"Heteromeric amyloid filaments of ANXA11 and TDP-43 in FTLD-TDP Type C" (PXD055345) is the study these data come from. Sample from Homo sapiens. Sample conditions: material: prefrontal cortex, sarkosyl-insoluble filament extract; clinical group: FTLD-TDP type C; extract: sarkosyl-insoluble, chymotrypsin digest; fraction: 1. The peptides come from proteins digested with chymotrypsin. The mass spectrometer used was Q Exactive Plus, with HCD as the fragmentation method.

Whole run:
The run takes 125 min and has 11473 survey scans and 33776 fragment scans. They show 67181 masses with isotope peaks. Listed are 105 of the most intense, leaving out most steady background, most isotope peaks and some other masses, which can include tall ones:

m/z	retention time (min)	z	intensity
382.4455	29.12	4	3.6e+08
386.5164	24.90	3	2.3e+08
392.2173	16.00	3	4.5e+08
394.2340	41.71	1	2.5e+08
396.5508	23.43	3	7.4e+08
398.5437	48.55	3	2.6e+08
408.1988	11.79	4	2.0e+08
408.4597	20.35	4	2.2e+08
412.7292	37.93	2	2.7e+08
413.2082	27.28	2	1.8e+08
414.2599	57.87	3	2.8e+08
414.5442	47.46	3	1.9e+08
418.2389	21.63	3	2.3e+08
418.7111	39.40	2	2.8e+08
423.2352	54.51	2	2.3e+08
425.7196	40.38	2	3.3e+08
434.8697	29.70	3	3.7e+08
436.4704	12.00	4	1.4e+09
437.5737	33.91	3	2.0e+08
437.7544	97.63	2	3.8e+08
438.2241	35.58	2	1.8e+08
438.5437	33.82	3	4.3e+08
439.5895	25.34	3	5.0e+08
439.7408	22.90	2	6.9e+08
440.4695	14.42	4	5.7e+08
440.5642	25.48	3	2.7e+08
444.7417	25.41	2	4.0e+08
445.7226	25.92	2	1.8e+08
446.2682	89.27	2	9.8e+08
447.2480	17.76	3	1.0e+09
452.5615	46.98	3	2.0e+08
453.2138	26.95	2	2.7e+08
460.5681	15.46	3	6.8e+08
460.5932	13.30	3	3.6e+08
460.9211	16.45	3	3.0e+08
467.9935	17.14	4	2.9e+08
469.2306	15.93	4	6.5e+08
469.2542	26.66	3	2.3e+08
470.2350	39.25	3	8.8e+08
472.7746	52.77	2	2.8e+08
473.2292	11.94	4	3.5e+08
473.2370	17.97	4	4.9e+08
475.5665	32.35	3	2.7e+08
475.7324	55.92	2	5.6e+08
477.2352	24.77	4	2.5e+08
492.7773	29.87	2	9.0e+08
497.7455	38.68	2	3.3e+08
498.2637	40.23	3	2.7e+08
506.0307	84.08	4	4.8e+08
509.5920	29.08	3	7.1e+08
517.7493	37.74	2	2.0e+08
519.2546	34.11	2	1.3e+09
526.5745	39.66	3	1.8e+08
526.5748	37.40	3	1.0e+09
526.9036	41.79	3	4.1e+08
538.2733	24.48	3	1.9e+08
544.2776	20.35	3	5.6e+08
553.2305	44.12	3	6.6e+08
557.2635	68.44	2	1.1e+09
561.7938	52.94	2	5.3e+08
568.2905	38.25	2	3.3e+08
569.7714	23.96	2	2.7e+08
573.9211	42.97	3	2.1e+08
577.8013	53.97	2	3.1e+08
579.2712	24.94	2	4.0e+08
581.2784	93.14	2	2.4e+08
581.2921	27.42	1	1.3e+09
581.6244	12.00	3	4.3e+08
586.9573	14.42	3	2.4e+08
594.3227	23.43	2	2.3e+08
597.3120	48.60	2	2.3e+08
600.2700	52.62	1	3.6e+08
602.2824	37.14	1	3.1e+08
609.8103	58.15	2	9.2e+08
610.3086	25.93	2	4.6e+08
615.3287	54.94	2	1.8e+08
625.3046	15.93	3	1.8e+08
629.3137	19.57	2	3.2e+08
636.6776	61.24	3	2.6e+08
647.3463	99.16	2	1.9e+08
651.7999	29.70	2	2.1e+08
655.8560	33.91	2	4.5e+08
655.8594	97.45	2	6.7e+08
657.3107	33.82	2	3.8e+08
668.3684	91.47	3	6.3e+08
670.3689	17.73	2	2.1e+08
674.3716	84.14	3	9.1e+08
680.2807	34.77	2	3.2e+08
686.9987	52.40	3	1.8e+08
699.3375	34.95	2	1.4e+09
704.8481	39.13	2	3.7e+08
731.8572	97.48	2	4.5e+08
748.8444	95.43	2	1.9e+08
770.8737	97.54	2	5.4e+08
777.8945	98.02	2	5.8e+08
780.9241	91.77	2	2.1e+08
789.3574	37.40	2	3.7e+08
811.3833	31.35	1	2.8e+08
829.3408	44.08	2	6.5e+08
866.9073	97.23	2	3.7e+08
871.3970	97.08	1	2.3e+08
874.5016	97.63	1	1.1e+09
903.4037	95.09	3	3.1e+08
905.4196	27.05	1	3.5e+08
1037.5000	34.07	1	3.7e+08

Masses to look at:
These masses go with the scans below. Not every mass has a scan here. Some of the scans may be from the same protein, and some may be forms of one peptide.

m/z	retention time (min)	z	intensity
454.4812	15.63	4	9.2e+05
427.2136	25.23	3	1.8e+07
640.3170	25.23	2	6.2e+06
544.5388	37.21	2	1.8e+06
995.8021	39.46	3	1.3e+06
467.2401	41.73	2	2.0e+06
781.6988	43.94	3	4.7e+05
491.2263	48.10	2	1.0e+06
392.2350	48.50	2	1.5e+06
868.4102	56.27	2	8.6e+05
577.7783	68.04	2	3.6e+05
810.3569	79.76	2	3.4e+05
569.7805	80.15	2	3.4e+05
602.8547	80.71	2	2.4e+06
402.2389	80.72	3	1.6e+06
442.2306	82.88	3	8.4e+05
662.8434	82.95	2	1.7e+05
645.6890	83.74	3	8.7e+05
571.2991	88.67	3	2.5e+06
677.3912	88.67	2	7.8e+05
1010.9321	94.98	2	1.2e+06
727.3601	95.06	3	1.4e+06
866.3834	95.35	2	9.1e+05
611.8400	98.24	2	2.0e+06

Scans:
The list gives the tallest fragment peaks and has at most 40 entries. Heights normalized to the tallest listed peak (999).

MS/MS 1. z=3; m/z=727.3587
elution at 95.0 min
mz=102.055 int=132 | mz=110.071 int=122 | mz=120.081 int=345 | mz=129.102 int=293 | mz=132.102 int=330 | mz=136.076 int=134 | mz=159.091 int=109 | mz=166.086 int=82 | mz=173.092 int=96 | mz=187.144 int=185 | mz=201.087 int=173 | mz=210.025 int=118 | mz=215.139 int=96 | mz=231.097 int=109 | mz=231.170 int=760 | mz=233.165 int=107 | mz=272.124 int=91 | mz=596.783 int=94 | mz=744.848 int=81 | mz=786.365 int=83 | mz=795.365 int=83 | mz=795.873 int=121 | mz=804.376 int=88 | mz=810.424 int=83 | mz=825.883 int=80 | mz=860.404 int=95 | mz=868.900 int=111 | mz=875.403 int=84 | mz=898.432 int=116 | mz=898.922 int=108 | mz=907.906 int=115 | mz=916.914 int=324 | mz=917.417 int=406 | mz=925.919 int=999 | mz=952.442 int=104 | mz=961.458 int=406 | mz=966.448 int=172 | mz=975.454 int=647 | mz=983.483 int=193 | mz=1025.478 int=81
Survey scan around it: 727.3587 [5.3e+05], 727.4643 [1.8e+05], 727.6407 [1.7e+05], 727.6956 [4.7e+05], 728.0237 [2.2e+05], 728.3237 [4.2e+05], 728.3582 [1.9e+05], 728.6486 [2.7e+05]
Putative peptide: EAASDSMKRLQSAMTEGGVVL
Confidence: high, 90%
Fragment ions: {"y1": 132.102, "y2": 231.170, "y15++": 810.424, "b2": 201.087, "b3": 272.124, "b15++": 804.376, "b16++": 868.900, "b18++": 925.919, "b19++": 975.454, "b14-H2O++": 744.848, "b15-H2O++": 795.365, "b15-NH3++": 795.873, "b18-H2O++": 916.914, "b18-NH3++": 917.417, "b19-H2O++": 966.448, "a1": 102.055, "a2": 173.092, "int TE": 231.097}

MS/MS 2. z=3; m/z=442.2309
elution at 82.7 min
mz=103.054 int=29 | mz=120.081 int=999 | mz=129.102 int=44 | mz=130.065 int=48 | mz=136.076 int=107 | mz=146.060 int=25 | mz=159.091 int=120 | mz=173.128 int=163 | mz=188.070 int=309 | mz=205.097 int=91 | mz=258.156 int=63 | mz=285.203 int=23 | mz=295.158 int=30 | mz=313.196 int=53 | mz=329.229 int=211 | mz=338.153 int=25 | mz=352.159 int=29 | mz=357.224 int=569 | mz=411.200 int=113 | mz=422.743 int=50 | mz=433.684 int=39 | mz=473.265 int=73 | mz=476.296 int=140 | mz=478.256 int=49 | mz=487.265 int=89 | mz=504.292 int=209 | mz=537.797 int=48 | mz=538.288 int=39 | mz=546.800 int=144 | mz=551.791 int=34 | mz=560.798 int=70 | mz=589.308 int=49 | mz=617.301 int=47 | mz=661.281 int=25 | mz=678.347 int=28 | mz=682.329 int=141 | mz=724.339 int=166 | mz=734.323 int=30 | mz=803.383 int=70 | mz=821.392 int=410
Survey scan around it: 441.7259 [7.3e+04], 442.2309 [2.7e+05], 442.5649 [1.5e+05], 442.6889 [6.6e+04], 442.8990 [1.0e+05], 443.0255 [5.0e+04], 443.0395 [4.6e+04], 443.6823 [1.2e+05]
Putative peptide: RTVFPSREFW
Confidence: very high, 99%
Fragment ions: {"y1": 205.097, "y5": 724.339, "y6": 821.392, "y6++": 411.200, "b2": 258.156, "b3": 357.224, "b4": 504.292, "b7++": 422.743, "b8++": 487.265, "b9++": 560.798, "y6-H2O": 803.383, "b8-H2O++": 478.256, "b9-H2O++": 551.791, "a3": 329.229, "a4": 476.296, "int PSREF": 617.301, "Imm-F": 120.081, "Imm-W": 159.091}

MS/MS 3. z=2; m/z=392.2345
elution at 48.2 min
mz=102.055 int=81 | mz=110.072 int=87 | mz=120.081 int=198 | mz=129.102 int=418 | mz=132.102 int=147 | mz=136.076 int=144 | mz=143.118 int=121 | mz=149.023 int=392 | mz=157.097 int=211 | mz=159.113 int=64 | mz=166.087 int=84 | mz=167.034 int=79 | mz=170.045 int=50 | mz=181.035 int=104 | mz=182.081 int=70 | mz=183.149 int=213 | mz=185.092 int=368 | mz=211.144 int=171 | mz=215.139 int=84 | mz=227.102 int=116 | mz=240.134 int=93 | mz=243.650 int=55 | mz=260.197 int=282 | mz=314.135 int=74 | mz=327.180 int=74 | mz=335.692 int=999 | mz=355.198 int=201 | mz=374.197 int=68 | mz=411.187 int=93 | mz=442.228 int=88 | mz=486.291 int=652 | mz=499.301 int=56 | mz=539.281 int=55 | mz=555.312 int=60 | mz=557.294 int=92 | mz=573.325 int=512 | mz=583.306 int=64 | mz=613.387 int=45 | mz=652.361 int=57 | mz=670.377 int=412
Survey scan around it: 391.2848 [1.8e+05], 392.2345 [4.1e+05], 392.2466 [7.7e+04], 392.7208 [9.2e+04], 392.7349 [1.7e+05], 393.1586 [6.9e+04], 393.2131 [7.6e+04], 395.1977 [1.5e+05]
Putative peptide: LPSPEKL
Confidence: high, 90%
Fragment ions: {"y1": 132.102, "y2": 260.197, "y4": 486.291, "y4++": 243.650, "y5": 573.325, "y6": 670.377, "y6++": 335.692, "b2": 211.144, "b6": 652.361, "y5-H2O": 555.312, "y6-NH3++": 327.180, "a2": 183.149, "int PS-CO": 157.097, "int PS": 185.092, "int PE": 227.102, "int SPE": 314.135, "int PEK": 355.198, "int PSPE": 411.187, "int SPEK": 442.228, "int PSPEK": 539.281, "Imm-E": 102.055}

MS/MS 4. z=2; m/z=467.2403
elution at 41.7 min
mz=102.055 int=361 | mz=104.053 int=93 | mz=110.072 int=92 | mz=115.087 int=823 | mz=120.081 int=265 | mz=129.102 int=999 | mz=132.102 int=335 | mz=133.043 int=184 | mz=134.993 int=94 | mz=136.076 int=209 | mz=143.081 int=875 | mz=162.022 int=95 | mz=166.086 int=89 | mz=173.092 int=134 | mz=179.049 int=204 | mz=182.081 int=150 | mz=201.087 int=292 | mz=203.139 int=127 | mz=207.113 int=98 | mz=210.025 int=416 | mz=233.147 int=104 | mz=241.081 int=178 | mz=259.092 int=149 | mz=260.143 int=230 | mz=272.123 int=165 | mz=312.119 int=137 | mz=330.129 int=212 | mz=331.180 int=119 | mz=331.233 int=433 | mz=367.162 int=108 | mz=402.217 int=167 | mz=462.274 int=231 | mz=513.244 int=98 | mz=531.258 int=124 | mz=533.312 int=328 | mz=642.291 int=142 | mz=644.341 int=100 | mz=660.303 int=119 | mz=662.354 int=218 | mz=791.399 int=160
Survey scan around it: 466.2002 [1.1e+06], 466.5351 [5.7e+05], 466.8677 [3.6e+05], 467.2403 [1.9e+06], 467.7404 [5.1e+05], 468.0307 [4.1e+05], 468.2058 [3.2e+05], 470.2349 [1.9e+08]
Putative peptide: AAEEAMKAL
Confidence: very high, 99%
Fragment ions: {"y1": 132.102, "y2": 203.139, "y3": 331.233, "y4": 462.274, "y5": 533.312, "y6": 662.354, "y7": 791.399, "b2": 143.081, "b3": 272.123, "y6-H2O": 644.341, "a2": 115.087, "int AE-CO": 173.092, "int AE": 201.087, "int EE-H2O": 241.081, "int EE": 259.092, "int MK": 260.143, "int AEE-H2O": 312.119, "int AEE": 330.129, "int AMK": 331.180, "int AMKA": 402.217, "Imm-E": 102.055, "Imm-M": 104.053}

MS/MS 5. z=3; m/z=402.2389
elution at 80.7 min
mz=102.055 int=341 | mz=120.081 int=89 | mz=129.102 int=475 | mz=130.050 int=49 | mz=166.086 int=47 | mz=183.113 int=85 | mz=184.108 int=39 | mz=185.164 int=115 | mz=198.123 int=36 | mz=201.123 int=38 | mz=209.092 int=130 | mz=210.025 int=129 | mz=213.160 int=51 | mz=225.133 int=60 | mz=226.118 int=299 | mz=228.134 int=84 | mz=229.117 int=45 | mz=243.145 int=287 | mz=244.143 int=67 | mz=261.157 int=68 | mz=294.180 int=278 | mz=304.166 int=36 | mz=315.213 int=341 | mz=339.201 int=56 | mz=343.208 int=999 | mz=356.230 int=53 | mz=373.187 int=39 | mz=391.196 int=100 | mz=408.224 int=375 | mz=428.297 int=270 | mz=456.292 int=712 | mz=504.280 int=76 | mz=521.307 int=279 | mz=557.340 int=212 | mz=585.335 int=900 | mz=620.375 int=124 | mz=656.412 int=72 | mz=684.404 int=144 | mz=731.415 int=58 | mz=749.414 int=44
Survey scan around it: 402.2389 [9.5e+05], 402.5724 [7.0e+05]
Putative peptide: RSVIEVINKF
Confidence: very high, 99%
Fragment ions: {"y1": 166.086, "y2": 294.180, "y3": 408.224, "y4": 521.307, "y4++": 261.157, "y5": 620.375, "y6": 749.414, "b2": 244.143, "b3": 343.208, "b4": 456.292, "b5": 585.335, "b6": 684.404, "y3-NH3": 391.196, "y4-NH3": 504.280, "a3": 315.213, "a4": 428.297, "a5": 557.340, "a6": 656.412, "int VI-CO": 185.164, "int EV-CO": 201.123, "int VI": 213.160, "int IN": 228.134, "int EV": 229.117, "int NK": 243.145, "int INK": 356.230, "Imm-E": 102.055, "Imm-F": 120.081}

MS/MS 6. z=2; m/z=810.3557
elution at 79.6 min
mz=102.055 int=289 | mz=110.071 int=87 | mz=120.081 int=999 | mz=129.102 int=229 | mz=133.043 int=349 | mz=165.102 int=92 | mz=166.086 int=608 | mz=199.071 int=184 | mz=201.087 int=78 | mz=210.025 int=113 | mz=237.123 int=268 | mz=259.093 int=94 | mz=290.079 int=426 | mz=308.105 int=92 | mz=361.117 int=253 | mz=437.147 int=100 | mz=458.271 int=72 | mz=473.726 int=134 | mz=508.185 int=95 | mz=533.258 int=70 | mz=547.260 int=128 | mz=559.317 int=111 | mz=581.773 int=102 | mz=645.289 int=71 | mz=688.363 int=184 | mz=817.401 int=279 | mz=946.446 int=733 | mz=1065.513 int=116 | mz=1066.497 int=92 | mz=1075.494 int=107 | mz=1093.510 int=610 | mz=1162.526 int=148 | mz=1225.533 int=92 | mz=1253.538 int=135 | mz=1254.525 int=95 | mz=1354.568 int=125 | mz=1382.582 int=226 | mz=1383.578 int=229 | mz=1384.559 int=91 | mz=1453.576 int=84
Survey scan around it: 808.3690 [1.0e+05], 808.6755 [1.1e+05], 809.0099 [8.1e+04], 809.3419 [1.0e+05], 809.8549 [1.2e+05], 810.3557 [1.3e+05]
Putative peptide: TTRVTEEEFC(+57.02)EAF isolated at M+1
Confidence: very high, 99%
Fragment ions: {"y1": 166.086, "y2": 237.123, "b4": 458.271, "b5": 559.317, "b6": 688.363, "b7": 817.401, "b8": 946.446, "b8++": 473.726, "b9": 1093.510, "b9++": 547.260, "b10": 1253.538, "b11": 1382.582, "y4-H2O": 508.185, "b9-H2O": 1075.494, "a9": 1065.513, "int EA": 201.087, "int EE": 259.093, "int C(+57.02)E": 290.079, "int FC(+57.02)": 308.105, "int C(+57.02)EA": 361.117, "int EFC(+57.02)": 437.147, "Imm-E": 102.055, "Imm-F": 120.081, "Imm-C(cam)": 133.043, "b11 iso1": 1383.578}

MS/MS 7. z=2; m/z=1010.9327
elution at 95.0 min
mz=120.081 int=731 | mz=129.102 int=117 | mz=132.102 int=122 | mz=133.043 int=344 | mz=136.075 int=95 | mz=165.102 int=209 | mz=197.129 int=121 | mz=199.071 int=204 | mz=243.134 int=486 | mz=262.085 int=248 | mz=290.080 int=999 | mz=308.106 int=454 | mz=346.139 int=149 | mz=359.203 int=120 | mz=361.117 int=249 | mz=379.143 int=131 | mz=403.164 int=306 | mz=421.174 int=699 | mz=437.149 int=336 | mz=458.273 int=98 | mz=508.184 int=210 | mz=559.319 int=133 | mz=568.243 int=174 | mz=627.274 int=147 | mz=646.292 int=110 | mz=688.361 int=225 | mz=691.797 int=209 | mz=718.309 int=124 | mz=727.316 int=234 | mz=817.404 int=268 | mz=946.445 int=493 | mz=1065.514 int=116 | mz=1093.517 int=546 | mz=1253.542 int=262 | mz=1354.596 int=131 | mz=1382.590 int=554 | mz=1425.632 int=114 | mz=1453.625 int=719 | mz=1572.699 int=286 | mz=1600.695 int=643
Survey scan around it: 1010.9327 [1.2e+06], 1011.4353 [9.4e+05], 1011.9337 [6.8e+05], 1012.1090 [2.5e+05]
Putative peptide: TTRVTEEEFC(+57.02)EAFC(+57.02)EL
Confidence: very high, 99%
Fragment ions: {"y1": 132.102, "y3": 421.174, "y4": 568.243, "b3": 359.203, "b4": 458.273, "b5": 559.319, "b6": 688.361, "b7": 817.404, "b8": 946.445, "b9": 1093.517, "b10": 1253.542, "b10++": 627.274, "b11": 1382.590, "b11++": 691.797, "b12": 1453.625, "b12++": 727.316, "b13": 1600.695, "y2-H2O": 243.134, "y3-H2O": 403.164, "b12-H2O++": 718.309, "a9": 1065.514, "a11": 1354.596, "a12": 1425.632, "a13": 1572.699, "int C(+57.02)E-CO": 262.085, "int C(+57.02)E": 290.080, "int FC(+57.02)": 308.106, "int C(+57.02)EA": 361.117, "int AFC(+57.02)": 379.143, "int EFC(+57.02)": 437.149, "int FC(+57.02)EA": 508.184, "Imm-F": 120.081, "Imm-C(cam)": 133.043}

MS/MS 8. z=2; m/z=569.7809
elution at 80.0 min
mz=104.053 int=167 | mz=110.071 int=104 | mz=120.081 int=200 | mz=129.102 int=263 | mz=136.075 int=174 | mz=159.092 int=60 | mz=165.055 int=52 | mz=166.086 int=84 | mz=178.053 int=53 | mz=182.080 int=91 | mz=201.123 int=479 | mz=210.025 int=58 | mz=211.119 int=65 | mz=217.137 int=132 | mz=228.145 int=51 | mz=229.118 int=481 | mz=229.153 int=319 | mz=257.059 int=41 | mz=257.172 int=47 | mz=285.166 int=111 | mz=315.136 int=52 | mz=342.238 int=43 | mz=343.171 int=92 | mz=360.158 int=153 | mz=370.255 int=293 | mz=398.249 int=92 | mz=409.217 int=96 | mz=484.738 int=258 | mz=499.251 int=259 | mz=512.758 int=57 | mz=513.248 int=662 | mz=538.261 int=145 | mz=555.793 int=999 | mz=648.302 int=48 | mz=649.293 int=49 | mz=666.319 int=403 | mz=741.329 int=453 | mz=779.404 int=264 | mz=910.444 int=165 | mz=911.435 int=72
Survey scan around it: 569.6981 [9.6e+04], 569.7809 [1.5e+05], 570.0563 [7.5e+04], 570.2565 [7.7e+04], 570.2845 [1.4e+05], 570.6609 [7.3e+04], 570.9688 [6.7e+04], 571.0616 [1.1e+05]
Putative peptide: DLMIQESRF
Confidence: very high, 99%
Fragment ions: {"y1": 166.086, "y3": 409.217, "y4": 538.261, "y5": 666.319, "y6": 779.404, "y7": 910.444, "b2": 229.118, "b3": 360.158, "y5-NH3": 649.293, "a2": 201.123, "Imm-M": 104.053, "Imm-F": 120.081}

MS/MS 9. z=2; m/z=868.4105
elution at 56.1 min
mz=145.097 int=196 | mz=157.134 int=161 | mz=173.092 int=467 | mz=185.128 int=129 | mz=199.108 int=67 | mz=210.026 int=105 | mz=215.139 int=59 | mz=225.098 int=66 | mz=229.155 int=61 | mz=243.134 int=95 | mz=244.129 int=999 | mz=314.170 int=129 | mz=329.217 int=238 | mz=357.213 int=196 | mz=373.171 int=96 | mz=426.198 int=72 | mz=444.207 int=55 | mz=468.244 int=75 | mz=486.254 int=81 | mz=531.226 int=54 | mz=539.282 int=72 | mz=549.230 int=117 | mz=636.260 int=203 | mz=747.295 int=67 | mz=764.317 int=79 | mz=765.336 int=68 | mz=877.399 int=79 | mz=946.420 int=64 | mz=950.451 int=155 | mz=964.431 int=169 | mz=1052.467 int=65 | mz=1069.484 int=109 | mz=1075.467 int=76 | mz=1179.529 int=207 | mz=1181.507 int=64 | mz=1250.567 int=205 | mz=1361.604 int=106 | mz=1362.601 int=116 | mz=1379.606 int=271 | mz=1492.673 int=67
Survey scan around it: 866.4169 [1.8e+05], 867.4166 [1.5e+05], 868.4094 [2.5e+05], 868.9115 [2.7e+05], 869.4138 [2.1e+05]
Putative peptide: TAAIEASQSLQSHTEY
Confidence: very high, 99%
Fragment ions: {"y4": 549.230, "y5": 636.260, "y6": 764.317, "y7": 877.399, "y8": 964.431, "y10": 1179.529, "y11": 1250.567, "y12": 1379.606, "y13": 1492.673, "b2": 173.092, "b3": 244.129, "b4": 357.213, "b5": 486.254, "y4-H2O": 531.226, "y6-NH3": 747.295, "y8-H2O": 946.420, "y9-NH3": 1075.467, "y12-H2O": 1361.604, "y12-NH3": 1362.601, "b5-H2O": 468.244, "b6-H2O": 539.282, "a2": 145.097, "a4": 329.217, "int AI-CO": 157.134, "int AI": 185.128, "int IE-CO": 215.139, "int SH": 225.098, "int IE": 243.134, "int AIE": 314.170}

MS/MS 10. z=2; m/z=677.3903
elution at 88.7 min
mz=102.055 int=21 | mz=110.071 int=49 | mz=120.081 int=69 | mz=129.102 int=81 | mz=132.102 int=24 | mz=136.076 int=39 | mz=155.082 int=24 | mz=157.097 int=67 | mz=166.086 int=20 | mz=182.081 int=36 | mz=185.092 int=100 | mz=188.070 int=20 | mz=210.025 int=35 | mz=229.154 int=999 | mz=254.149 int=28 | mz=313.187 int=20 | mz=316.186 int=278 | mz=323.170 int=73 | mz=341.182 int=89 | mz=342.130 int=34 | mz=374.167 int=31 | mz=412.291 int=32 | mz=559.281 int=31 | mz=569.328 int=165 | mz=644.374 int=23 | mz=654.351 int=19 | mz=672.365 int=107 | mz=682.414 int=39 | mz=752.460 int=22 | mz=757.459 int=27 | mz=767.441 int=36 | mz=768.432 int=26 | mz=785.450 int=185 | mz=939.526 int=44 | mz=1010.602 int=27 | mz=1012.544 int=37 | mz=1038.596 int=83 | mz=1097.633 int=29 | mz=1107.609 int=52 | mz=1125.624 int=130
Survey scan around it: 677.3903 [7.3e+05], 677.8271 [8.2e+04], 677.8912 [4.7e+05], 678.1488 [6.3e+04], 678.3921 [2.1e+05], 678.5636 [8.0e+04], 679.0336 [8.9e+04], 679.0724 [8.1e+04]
Putative peptide: SANTKGILPGVSPL
Confidence: very high, 99%
Fragment ions: {"y1": 132.102, "y2": 229.154, "y3": 316.186, "y6": 569.328, "y7": 682.414, "b4": 374.167, "b6": 559.281, "b7": 672.365, "b8": 785.450, "b10": 939.526, "b11": 1038.596, "b12": 1125.624, "b7-H2O": 654.351, "b8-H2O": 767.441, "b12-H2O": 1107.609, "a7": 644.374, "a8": 757.459, "a11": 1010.602, "a12": 1097.633, "int GV-CO": 129.102, "int PG": 155.082, "int GV": 157.097, "int SP": 185.092, "int PGV": 254.149, "int PGVS": 341.182, "int KGIL": 412.291}

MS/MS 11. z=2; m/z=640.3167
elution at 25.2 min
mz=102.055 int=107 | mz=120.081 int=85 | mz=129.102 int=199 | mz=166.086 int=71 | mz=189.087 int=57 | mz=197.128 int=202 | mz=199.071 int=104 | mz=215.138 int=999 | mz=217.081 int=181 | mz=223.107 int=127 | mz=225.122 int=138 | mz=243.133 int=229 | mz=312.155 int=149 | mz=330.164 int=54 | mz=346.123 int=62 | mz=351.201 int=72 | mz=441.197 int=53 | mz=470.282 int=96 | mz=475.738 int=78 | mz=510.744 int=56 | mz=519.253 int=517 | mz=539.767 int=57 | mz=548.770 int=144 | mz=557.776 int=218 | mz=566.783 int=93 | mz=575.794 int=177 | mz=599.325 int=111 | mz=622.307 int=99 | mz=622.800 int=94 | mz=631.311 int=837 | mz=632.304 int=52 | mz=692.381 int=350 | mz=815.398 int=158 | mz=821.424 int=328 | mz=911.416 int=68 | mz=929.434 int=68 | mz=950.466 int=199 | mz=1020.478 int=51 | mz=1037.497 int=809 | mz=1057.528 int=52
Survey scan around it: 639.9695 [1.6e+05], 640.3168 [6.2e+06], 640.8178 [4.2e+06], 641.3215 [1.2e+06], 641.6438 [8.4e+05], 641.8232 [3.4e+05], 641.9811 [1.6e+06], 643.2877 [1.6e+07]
Putative peptide: ELSEEGRQKGF
Confidence: very high, 99%
Fragment ions: {"y1": 166.086, "y2": 223.107, "y3": 351.201, "y6": 692.381, "y7": 821.424, "y8": 950.466, "y8++": 475.738, "y9": 1037.497, "y9++": 519.253, "y10++": 575.794, "b2": 243.133, "b3": 330.164, "b8": 929.434, "b9": 1057.528, "b10++": 557.776, "y9-NH3": 1020.478, "y9-NH3++": 510.744, "y10-H2O++": 566.783, "b2-H2O": 225.122, "b3-H2O": 312.155, "b4-H2O": 441.197, "b8-H2O": 911.416, "b10-H2O++": 548.770, "a1": 102.055, "a2": 215.138, "precursor-H2O++": 631.311, "int SE-CO": 189.087, "int SE-H2O": 199.071, "int SE": 217.081, "int SEE": 346.123, "int GRQK": 470.282, "Imm-F": 120.081}

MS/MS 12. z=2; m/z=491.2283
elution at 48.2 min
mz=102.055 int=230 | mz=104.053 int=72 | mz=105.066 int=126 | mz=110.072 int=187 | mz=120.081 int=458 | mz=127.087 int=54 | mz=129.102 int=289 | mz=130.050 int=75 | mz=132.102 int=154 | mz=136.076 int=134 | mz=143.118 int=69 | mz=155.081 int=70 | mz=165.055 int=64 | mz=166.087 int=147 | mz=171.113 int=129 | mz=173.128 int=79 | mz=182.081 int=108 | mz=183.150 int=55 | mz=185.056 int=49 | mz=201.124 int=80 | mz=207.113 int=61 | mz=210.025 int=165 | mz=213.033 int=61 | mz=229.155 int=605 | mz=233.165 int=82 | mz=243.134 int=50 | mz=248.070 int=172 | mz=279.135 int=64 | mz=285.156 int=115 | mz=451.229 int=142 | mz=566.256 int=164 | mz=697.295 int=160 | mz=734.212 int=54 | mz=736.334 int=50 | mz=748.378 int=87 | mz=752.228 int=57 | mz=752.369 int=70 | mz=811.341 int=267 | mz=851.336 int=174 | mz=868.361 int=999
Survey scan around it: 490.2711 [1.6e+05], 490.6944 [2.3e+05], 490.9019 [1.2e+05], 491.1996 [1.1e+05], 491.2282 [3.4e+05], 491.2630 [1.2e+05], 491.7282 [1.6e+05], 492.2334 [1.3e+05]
Putative peptide: IGNMDREF
Confidence: very high, 99%
Fragment ions: {"y1": 166.087, "y3": 451.229, "y4": 566.256, "y5": 697.295, "y6": 811.341, "y7": 868.361, "b2": 171.113, "b3": 285.156, "y7-NH3": 851.336, "a2": 143.118, "Imm-E": 102.055, "Imm-M": 104.053, "Imm-F": 120.081}

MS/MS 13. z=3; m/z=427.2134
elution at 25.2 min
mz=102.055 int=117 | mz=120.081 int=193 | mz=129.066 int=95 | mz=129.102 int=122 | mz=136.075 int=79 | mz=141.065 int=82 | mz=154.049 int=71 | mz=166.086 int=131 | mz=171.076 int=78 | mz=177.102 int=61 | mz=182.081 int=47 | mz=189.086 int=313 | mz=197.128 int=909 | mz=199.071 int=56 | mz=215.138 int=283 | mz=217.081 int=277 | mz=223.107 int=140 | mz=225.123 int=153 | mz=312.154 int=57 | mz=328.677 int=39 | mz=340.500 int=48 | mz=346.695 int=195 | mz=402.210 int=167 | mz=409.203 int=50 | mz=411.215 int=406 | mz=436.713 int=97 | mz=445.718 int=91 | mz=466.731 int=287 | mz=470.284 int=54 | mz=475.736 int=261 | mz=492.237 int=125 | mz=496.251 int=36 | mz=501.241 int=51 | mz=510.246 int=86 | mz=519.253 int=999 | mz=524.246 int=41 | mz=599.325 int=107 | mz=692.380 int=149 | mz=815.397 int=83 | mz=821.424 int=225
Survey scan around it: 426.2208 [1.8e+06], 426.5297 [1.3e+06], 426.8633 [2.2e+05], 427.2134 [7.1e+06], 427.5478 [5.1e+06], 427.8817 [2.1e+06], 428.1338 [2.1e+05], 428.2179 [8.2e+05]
The same neutral mass as scan 11, at another charge and at about the same time. Recurring here: scan 11's y1, y2, y6, y7, y8++ and y9++.
Putative peptide: ELSEEGRQKGF
Confidence: very high, 99%
Fragment ions: {"y1": 166.086, "y2": 223.107, "y6": 692.380, "y6++": 346.695, "y7": 821.424, "y7++": 411.215, "y8++": 475.736, "y9++": 519.253, "y7-H2O++": 402.210, "y8-H2O++": 466.731, "y9-H2O++": 510.246, "b2-H2O": 225.123, "b3-H2O": 312.154, "a1": 102.055, "a2": 215.138, "int SE-CO": 189.086, "int SE-H2O": 199.071, "int SE": 217.081, "int GRQK": 470.284, "Imm-F": 120.081}

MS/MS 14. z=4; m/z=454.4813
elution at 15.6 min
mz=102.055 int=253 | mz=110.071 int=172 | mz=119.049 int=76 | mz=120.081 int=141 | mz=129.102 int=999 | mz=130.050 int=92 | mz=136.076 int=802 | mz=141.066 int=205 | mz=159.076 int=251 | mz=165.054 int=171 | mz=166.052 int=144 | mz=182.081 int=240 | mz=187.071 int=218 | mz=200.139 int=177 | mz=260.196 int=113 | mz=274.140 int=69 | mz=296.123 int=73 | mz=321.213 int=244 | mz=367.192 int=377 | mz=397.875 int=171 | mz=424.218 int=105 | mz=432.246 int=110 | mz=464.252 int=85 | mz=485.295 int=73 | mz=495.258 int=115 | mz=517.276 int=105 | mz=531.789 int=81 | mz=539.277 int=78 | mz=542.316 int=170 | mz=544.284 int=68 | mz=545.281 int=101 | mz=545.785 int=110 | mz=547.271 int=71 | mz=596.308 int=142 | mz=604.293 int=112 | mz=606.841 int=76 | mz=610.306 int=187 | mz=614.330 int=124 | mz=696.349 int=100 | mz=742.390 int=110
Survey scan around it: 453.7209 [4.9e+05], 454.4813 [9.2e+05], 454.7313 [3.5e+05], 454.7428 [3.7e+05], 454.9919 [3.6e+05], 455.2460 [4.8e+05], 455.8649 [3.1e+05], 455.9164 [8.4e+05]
Putative peptide: GEAKKAARDYETAKNY
Confidence: very high, 99%
Fragment ions: {"y1": 182.081, "y2": 296.123, "y3": 424.218, "y4": 495.258, "y5": 596.308, "b2": 187.071, "b9++": 464.252, "b10++": 545.785, "b11++": 610.306, "b13++": 696.349, "b15+++": 545.281, "a2": 159.076, "Imm-E": 102.055, "Imm-Y": 136.076}

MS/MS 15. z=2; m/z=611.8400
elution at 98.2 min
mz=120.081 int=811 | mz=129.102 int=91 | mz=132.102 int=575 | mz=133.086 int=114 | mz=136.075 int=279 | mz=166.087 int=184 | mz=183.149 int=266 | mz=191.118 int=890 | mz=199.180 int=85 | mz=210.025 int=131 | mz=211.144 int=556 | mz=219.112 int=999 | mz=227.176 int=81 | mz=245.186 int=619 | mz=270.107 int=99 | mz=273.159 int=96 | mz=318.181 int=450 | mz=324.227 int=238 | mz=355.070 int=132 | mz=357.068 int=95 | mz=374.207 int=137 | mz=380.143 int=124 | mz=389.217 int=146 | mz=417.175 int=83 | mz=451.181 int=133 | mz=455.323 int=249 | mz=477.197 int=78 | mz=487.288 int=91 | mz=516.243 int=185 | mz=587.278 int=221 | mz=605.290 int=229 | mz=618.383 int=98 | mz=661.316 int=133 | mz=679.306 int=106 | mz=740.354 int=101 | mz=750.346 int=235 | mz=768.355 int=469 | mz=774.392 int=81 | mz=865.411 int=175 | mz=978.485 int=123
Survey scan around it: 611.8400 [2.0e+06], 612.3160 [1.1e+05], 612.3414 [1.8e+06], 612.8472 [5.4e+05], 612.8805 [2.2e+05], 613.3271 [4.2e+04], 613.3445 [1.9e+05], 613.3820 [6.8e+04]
Putative peptide: AFVASEYPLIL
Confidence: very high, 99%
Fragment ions: {"y1": 132.102, "y2": 245.186, "y4": 455.323, "y5": 618.383, "b2": 219.112, "b3": 318.181, "b4": 389.217, "b6": 605.290, "b7": 768.355, "b8": 865.411, "b9": 978.485, "y2-H2O": 227.176, "b6-H2O": 587.278, "b7-H2O": 750.346, "a2": 191.118, "int PL-CO": 183.149, "int PL": 211.144, "int PLI": 324.227, "int YPL": 374.207, "int SEY": 380.143, "int ASEY": 451.181, "int SEYP": 477.197, "int YPLI": 487.288, "Imm-F": 120.081, "Imm-Y": 136.075}

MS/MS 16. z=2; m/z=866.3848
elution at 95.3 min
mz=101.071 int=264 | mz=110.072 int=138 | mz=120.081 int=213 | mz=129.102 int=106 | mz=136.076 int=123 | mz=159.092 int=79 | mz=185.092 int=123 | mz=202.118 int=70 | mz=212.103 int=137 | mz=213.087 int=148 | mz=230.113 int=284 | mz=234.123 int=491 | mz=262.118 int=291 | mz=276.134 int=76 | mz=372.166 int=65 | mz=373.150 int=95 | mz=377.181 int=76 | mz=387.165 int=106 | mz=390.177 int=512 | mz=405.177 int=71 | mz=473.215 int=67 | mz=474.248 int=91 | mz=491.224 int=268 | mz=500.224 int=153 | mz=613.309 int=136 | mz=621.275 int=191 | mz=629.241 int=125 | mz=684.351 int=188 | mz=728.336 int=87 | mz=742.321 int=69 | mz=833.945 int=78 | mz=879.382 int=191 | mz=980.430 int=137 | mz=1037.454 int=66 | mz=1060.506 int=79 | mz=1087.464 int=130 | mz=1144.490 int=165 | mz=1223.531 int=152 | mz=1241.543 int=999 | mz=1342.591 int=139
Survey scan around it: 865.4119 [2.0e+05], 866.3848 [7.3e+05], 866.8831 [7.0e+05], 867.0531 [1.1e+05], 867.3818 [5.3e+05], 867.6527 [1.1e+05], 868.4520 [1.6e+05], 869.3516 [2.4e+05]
Putative peptide: NFQTPGPMMDLHTGW
Confidence: very high, 99%
Fragment ions: {"y4": 500.224, "y5": 613.309, "y6": 728.336, "y9": 1087.464, "y10": 1144.490, "y11": 1241.543, "y11++": 621.275, "y12": 1342.591, "b2": 262.118, "b3": 390.177, "b4": 491.224, "y11-H2O": 1223.531, "b3-H2O": 372.166, "b3-NH3": 373.150, "b4-H2O": 473.215, "a2": 234.123, "int QT-CO": 202.118, "int QT-H2O": 212.103, "int QT": 230.113, "int FQ": 276.134, "int FQT": 377.181, "int PGPMMD": 629.241, "Imm-Q": 101.071, "Imm-H": 110.072, "Imm-F": 120.081, "Imm-W": 159.092}

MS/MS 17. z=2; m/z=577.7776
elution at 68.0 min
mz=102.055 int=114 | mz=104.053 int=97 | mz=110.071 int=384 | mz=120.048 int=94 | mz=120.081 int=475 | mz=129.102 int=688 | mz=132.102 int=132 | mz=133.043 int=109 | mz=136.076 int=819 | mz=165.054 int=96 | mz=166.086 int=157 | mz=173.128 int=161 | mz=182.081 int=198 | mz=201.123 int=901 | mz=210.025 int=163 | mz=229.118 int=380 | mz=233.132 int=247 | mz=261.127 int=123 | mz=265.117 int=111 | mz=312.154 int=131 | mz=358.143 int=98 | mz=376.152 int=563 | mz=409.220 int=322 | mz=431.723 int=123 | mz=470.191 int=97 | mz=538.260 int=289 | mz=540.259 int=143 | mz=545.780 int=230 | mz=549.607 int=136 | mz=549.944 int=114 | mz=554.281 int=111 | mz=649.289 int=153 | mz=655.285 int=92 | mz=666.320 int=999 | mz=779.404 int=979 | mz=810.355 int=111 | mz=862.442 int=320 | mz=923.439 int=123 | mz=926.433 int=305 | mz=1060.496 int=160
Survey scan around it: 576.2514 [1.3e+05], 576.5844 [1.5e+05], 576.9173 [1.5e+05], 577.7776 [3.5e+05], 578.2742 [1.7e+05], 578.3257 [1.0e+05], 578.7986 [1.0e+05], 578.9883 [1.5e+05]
Against scan 8, this peptide measures about 15.99 Da heavier. Shared peaks include scan 8's b2, y1, y3, y4, y5 and y6. Moved by the same mass: that scan's b3 to 376.152, y7 to 926.433.
Putative peptide: DLM(+15.99)IQESRF
Confidence: very high, 99%
Fragment ions: {"y1": 166.086, "y3": 409.220, "y4": 538.260, "y5": 666.320, "y6": 779.404, "y7": 926.433, "b2": 229.118, "b3": 376.152, "y5-NH3": 649.289, "y7-CH4SO": 862.442, "b3-CH4SO": 312.154, "b3-H2O": 358.143, "a2": 201.123, "precursor-CH4SO++": 545.780, "int LM(+15.99)-CO": 233.132, "int LM(+15.99)": 261.127, "Imm-E": 102.055, "Imm-M": 104.053, "Imm-F": 120.081}

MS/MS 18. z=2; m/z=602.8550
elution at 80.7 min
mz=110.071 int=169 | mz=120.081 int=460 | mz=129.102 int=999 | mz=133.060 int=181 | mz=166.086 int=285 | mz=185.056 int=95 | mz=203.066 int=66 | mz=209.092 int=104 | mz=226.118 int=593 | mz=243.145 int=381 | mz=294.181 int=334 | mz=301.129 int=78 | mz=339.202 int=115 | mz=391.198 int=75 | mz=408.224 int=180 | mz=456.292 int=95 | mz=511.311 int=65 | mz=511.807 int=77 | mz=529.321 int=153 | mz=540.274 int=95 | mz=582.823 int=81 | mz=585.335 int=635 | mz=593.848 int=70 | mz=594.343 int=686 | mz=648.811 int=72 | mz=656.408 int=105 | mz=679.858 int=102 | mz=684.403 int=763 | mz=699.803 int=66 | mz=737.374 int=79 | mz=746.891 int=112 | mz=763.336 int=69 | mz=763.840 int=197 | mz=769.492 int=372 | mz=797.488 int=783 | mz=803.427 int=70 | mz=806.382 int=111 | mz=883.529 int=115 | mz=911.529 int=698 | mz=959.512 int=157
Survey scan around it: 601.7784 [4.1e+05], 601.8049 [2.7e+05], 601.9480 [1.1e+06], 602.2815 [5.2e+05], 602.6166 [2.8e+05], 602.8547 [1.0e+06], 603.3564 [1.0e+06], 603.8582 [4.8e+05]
Same neutral mass as scan 5, in a different charge state and at about the same time. Recurring here: scan 5's b4, b5, b6, y1, y2 and y3.
Putative peptide: RSVIEVINKF
Confidence: very high, 99%
Fragment ions: {"y1": 166.086, "y2": 294.181, "y3": 408.224, "b4": 456.292, "b5": 585.335, "b6": 684.403, "b7": 797.488, "b8": 911.529, "y3-NH3": 391.198, "b9-H2O++": 511.311, "b9-NH3++": 511.807, "a6": 656.408, "a7": 769.492, "a8": 883.529, "precursor-H2O++": 593.848, "precursor-NH3++": 594.343, "int NK": 243.145, "Imm-F": 120.081}

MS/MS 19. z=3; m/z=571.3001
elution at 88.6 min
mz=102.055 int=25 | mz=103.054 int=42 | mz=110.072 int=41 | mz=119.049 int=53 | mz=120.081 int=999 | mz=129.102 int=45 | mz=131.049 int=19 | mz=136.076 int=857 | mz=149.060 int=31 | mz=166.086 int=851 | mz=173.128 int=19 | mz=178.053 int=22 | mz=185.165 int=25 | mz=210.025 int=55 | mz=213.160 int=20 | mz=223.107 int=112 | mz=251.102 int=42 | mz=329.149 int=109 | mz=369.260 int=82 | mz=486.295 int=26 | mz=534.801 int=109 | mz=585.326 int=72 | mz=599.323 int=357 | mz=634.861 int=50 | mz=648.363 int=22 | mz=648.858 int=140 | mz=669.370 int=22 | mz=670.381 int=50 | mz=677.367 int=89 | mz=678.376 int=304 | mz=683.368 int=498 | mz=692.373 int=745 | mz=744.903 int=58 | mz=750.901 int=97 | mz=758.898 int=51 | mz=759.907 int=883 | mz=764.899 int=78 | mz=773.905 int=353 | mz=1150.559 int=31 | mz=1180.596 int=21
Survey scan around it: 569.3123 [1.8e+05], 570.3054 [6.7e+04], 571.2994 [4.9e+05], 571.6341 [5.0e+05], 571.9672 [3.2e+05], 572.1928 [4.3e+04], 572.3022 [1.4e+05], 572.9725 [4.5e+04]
Putative peptide: VLRPSIMRDEVSYF
Confidence: very high, 99%
Fragment ions: {"y1": 166.086, "y2": 329.149, "b2": 213.160, "b3": 369.260, "b9++": 534.801, "b10++": 599.323, "b11++": 648.858, "b12++": 692.373, "b13++": 773.905, "b12-H2O++": 683.368, "b13-H2O++": 764.899, "a2": 185.165, "int SY-CO": 223.107, "int SY": 251.102, "Imm-E": 102.055, "Imm-F": 120.081, "Imm-Y": 136.076}

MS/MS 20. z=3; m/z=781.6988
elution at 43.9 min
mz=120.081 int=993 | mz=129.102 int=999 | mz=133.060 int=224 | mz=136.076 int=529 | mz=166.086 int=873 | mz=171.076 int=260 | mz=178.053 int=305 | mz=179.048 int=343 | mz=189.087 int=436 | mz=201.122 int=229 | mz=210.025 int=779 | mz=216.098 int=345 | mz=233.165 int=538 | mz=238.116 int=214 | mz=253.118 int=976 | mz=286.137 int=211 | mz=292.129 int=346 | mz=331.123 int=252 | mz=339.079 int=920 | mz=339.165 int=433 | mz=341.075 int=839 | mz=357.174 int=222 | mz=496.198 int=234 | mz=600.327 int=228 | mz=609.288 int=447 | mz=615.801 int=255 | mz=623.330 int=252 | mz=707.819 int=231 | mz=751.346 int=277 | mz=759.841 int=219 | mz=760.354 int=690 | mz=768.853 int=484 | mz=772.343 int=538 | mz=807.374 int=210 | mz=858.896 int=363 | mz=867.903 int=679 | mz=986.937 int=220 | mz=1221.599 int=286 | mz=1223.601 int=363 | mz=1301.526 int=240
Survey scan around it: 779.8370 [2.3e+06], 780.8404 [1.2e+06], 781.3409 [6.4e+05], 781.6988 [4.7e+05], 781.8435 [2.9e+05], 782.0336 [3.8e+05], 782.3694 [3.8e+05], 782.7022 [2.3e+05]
Putative peptide: STEKESEKTAESQTPTPSATSF
Confidence: low, 60%
Fragment ions: {"y1": 166.086, "y2": 253.118, "y6": 609.288, "b2": 189.087, "b14++": 768.853, "b16++": 867.903, "b2-H2O": 171.076, "b16-H2O++": 858.896, "int TPS": 286.137, "int TPSA": 357.174, "Imm-F": 120.081}

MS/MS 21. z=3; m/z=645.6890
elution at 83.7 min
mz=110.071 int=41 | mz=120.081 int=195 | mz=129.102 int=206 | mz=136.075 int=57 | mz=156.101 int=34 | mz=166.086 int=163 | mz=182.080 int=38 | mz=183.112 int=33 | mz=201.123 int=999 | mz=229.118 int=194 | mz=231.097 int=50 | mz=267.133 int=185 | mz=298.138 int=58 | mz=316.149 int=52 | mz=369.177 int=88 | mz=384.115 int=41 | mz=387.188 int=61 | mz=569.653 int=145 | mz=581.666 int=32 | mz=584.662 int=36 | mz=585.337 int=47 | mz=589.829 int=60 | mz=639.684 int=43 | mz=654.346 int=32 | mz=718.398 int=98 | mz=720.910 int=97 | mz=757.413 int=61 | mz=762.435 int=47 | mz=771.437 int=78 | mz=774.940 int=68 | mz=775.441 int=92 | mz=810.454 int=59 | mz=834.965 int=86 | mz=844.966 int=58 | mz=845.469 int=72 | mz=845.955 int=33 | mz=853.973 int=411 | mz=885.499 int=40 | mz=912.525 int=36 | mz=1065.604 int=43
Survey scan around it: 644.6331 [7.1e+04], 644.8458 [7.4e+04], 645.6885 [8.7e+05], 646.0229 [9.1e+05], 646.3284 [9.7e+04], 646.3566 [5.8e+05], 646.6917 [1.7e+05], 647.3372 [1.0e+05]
Putative peptide: DISAIKEIRLGKNTETF
Confidence: very high, 99%
Fragment ions: {"y1": 166.086, "y2": 267.133, "y10++": 589.829, "y11++": 654.346, "y12++": 718.398, "y13++": 774.940, "y14++": 810.454, "y15++": 853.973, "y15+++": 569.653, "b2": 229.118, "b3": 316.149, "b4": 387.188, "b7": 757.413, "b15++": 834.965, "y15-H2O++": 844.966, "b3-H2O": 298.138, "b4-H2O": 369.177, "a2": 201.123, "precursor-H2O+++": 639.684, "int TE": 231.097, "Imm-F": 120.081, "y13++ iso1": 775.441, "y15-H2O++ iso1": 845.469}

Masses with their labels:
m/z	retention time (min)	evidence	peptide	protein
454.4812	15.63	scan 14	GEAKKAARDYETAKNY	ADAR
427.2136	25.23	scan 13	ELSEEGRQKGF	PLCL1
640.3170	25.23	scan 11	ELSEEGRQKGF	PLCL1
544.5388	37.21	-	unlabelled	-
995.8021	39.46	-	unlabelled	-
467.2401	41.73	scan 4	AAEEAMKAL	ADAR
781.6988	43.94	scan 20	STEKESEKTAESQTPTPSATSF (uncertain)	ADAR, if the peptide is right
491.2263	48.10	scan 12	IGNMDREF	PXK
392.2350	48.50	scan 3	LPSPEKL	PLCL1
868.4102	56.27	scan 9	TAAIEASQSLQSHTEY	PXK
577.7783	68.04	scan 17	DLM(+15.99)IQESRF	PLCL1
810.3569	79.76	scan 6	TTRVTEEEFC(+57.02)EAF isolated at M+1	PLCL1
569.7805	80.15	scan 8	DLMIQESRF	PLCL1
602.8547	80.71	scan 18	RSVIEVINKF	PLCL1
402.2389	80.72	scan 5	RSVIEVINKF	PLCL1
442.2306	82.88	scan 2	RTVFPSREFW	MRPL18
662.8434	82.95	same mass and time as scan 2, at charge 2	RTVFPSREFW	MRPL18
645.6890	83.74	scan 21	DISAIKEIRLGKNTETF	PLCL1
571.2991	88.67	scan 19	VLRPSIMRDEVSYF	PLCL1
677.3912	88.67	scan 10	SANTKGILPGVSPL	PLCL1
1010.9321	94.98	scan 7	TTRVTEEEFC(+57.02)EAFC(+57.02)EL	PLCL1
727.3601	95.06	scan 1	EAASDSMKRLQSAMTEGGVVL	MRPL18
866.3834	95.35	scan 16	NFQTPGPMMDLHTGW	PLCL1
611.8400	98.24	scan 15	AFVASEYPLIL	PLCL1

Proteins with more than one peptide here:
- Scans 1 and 2: 2 peptides of Large ribosomal subunit protein uL18m (MRPL18, Q9H0U6). These scans cover residues 69-78 and 152-172 of its 180 residues.
- Scans 3, 5, 6, 7, 8, 10, 11, 13, 15, 16, 17, 18, 19 and 21: 11 peptides of Inactive phospholipase C-like protein 1 (PLCL1, Q15111). These scans cover residues 159-175, 295-310, 361-371, 469-489, 527-533, 670-684, 694-721 and 972-980 of its 1095 residues.
- Scans 4 and 14: 2 peptides of Double-stranded RNA-specific adenosine deaminase (ADAR, P55265). These scans cover residues 672-680 and 1183-1198 of its 1226 residues. Scan 20 may belong here too.
- Scans 9 and 12: 2 peptides of PX domain-containing protein kinase-like protein (PXK, Q7Z7A4). These scans cover residues 21-36 and 81-88 of its 578 residues.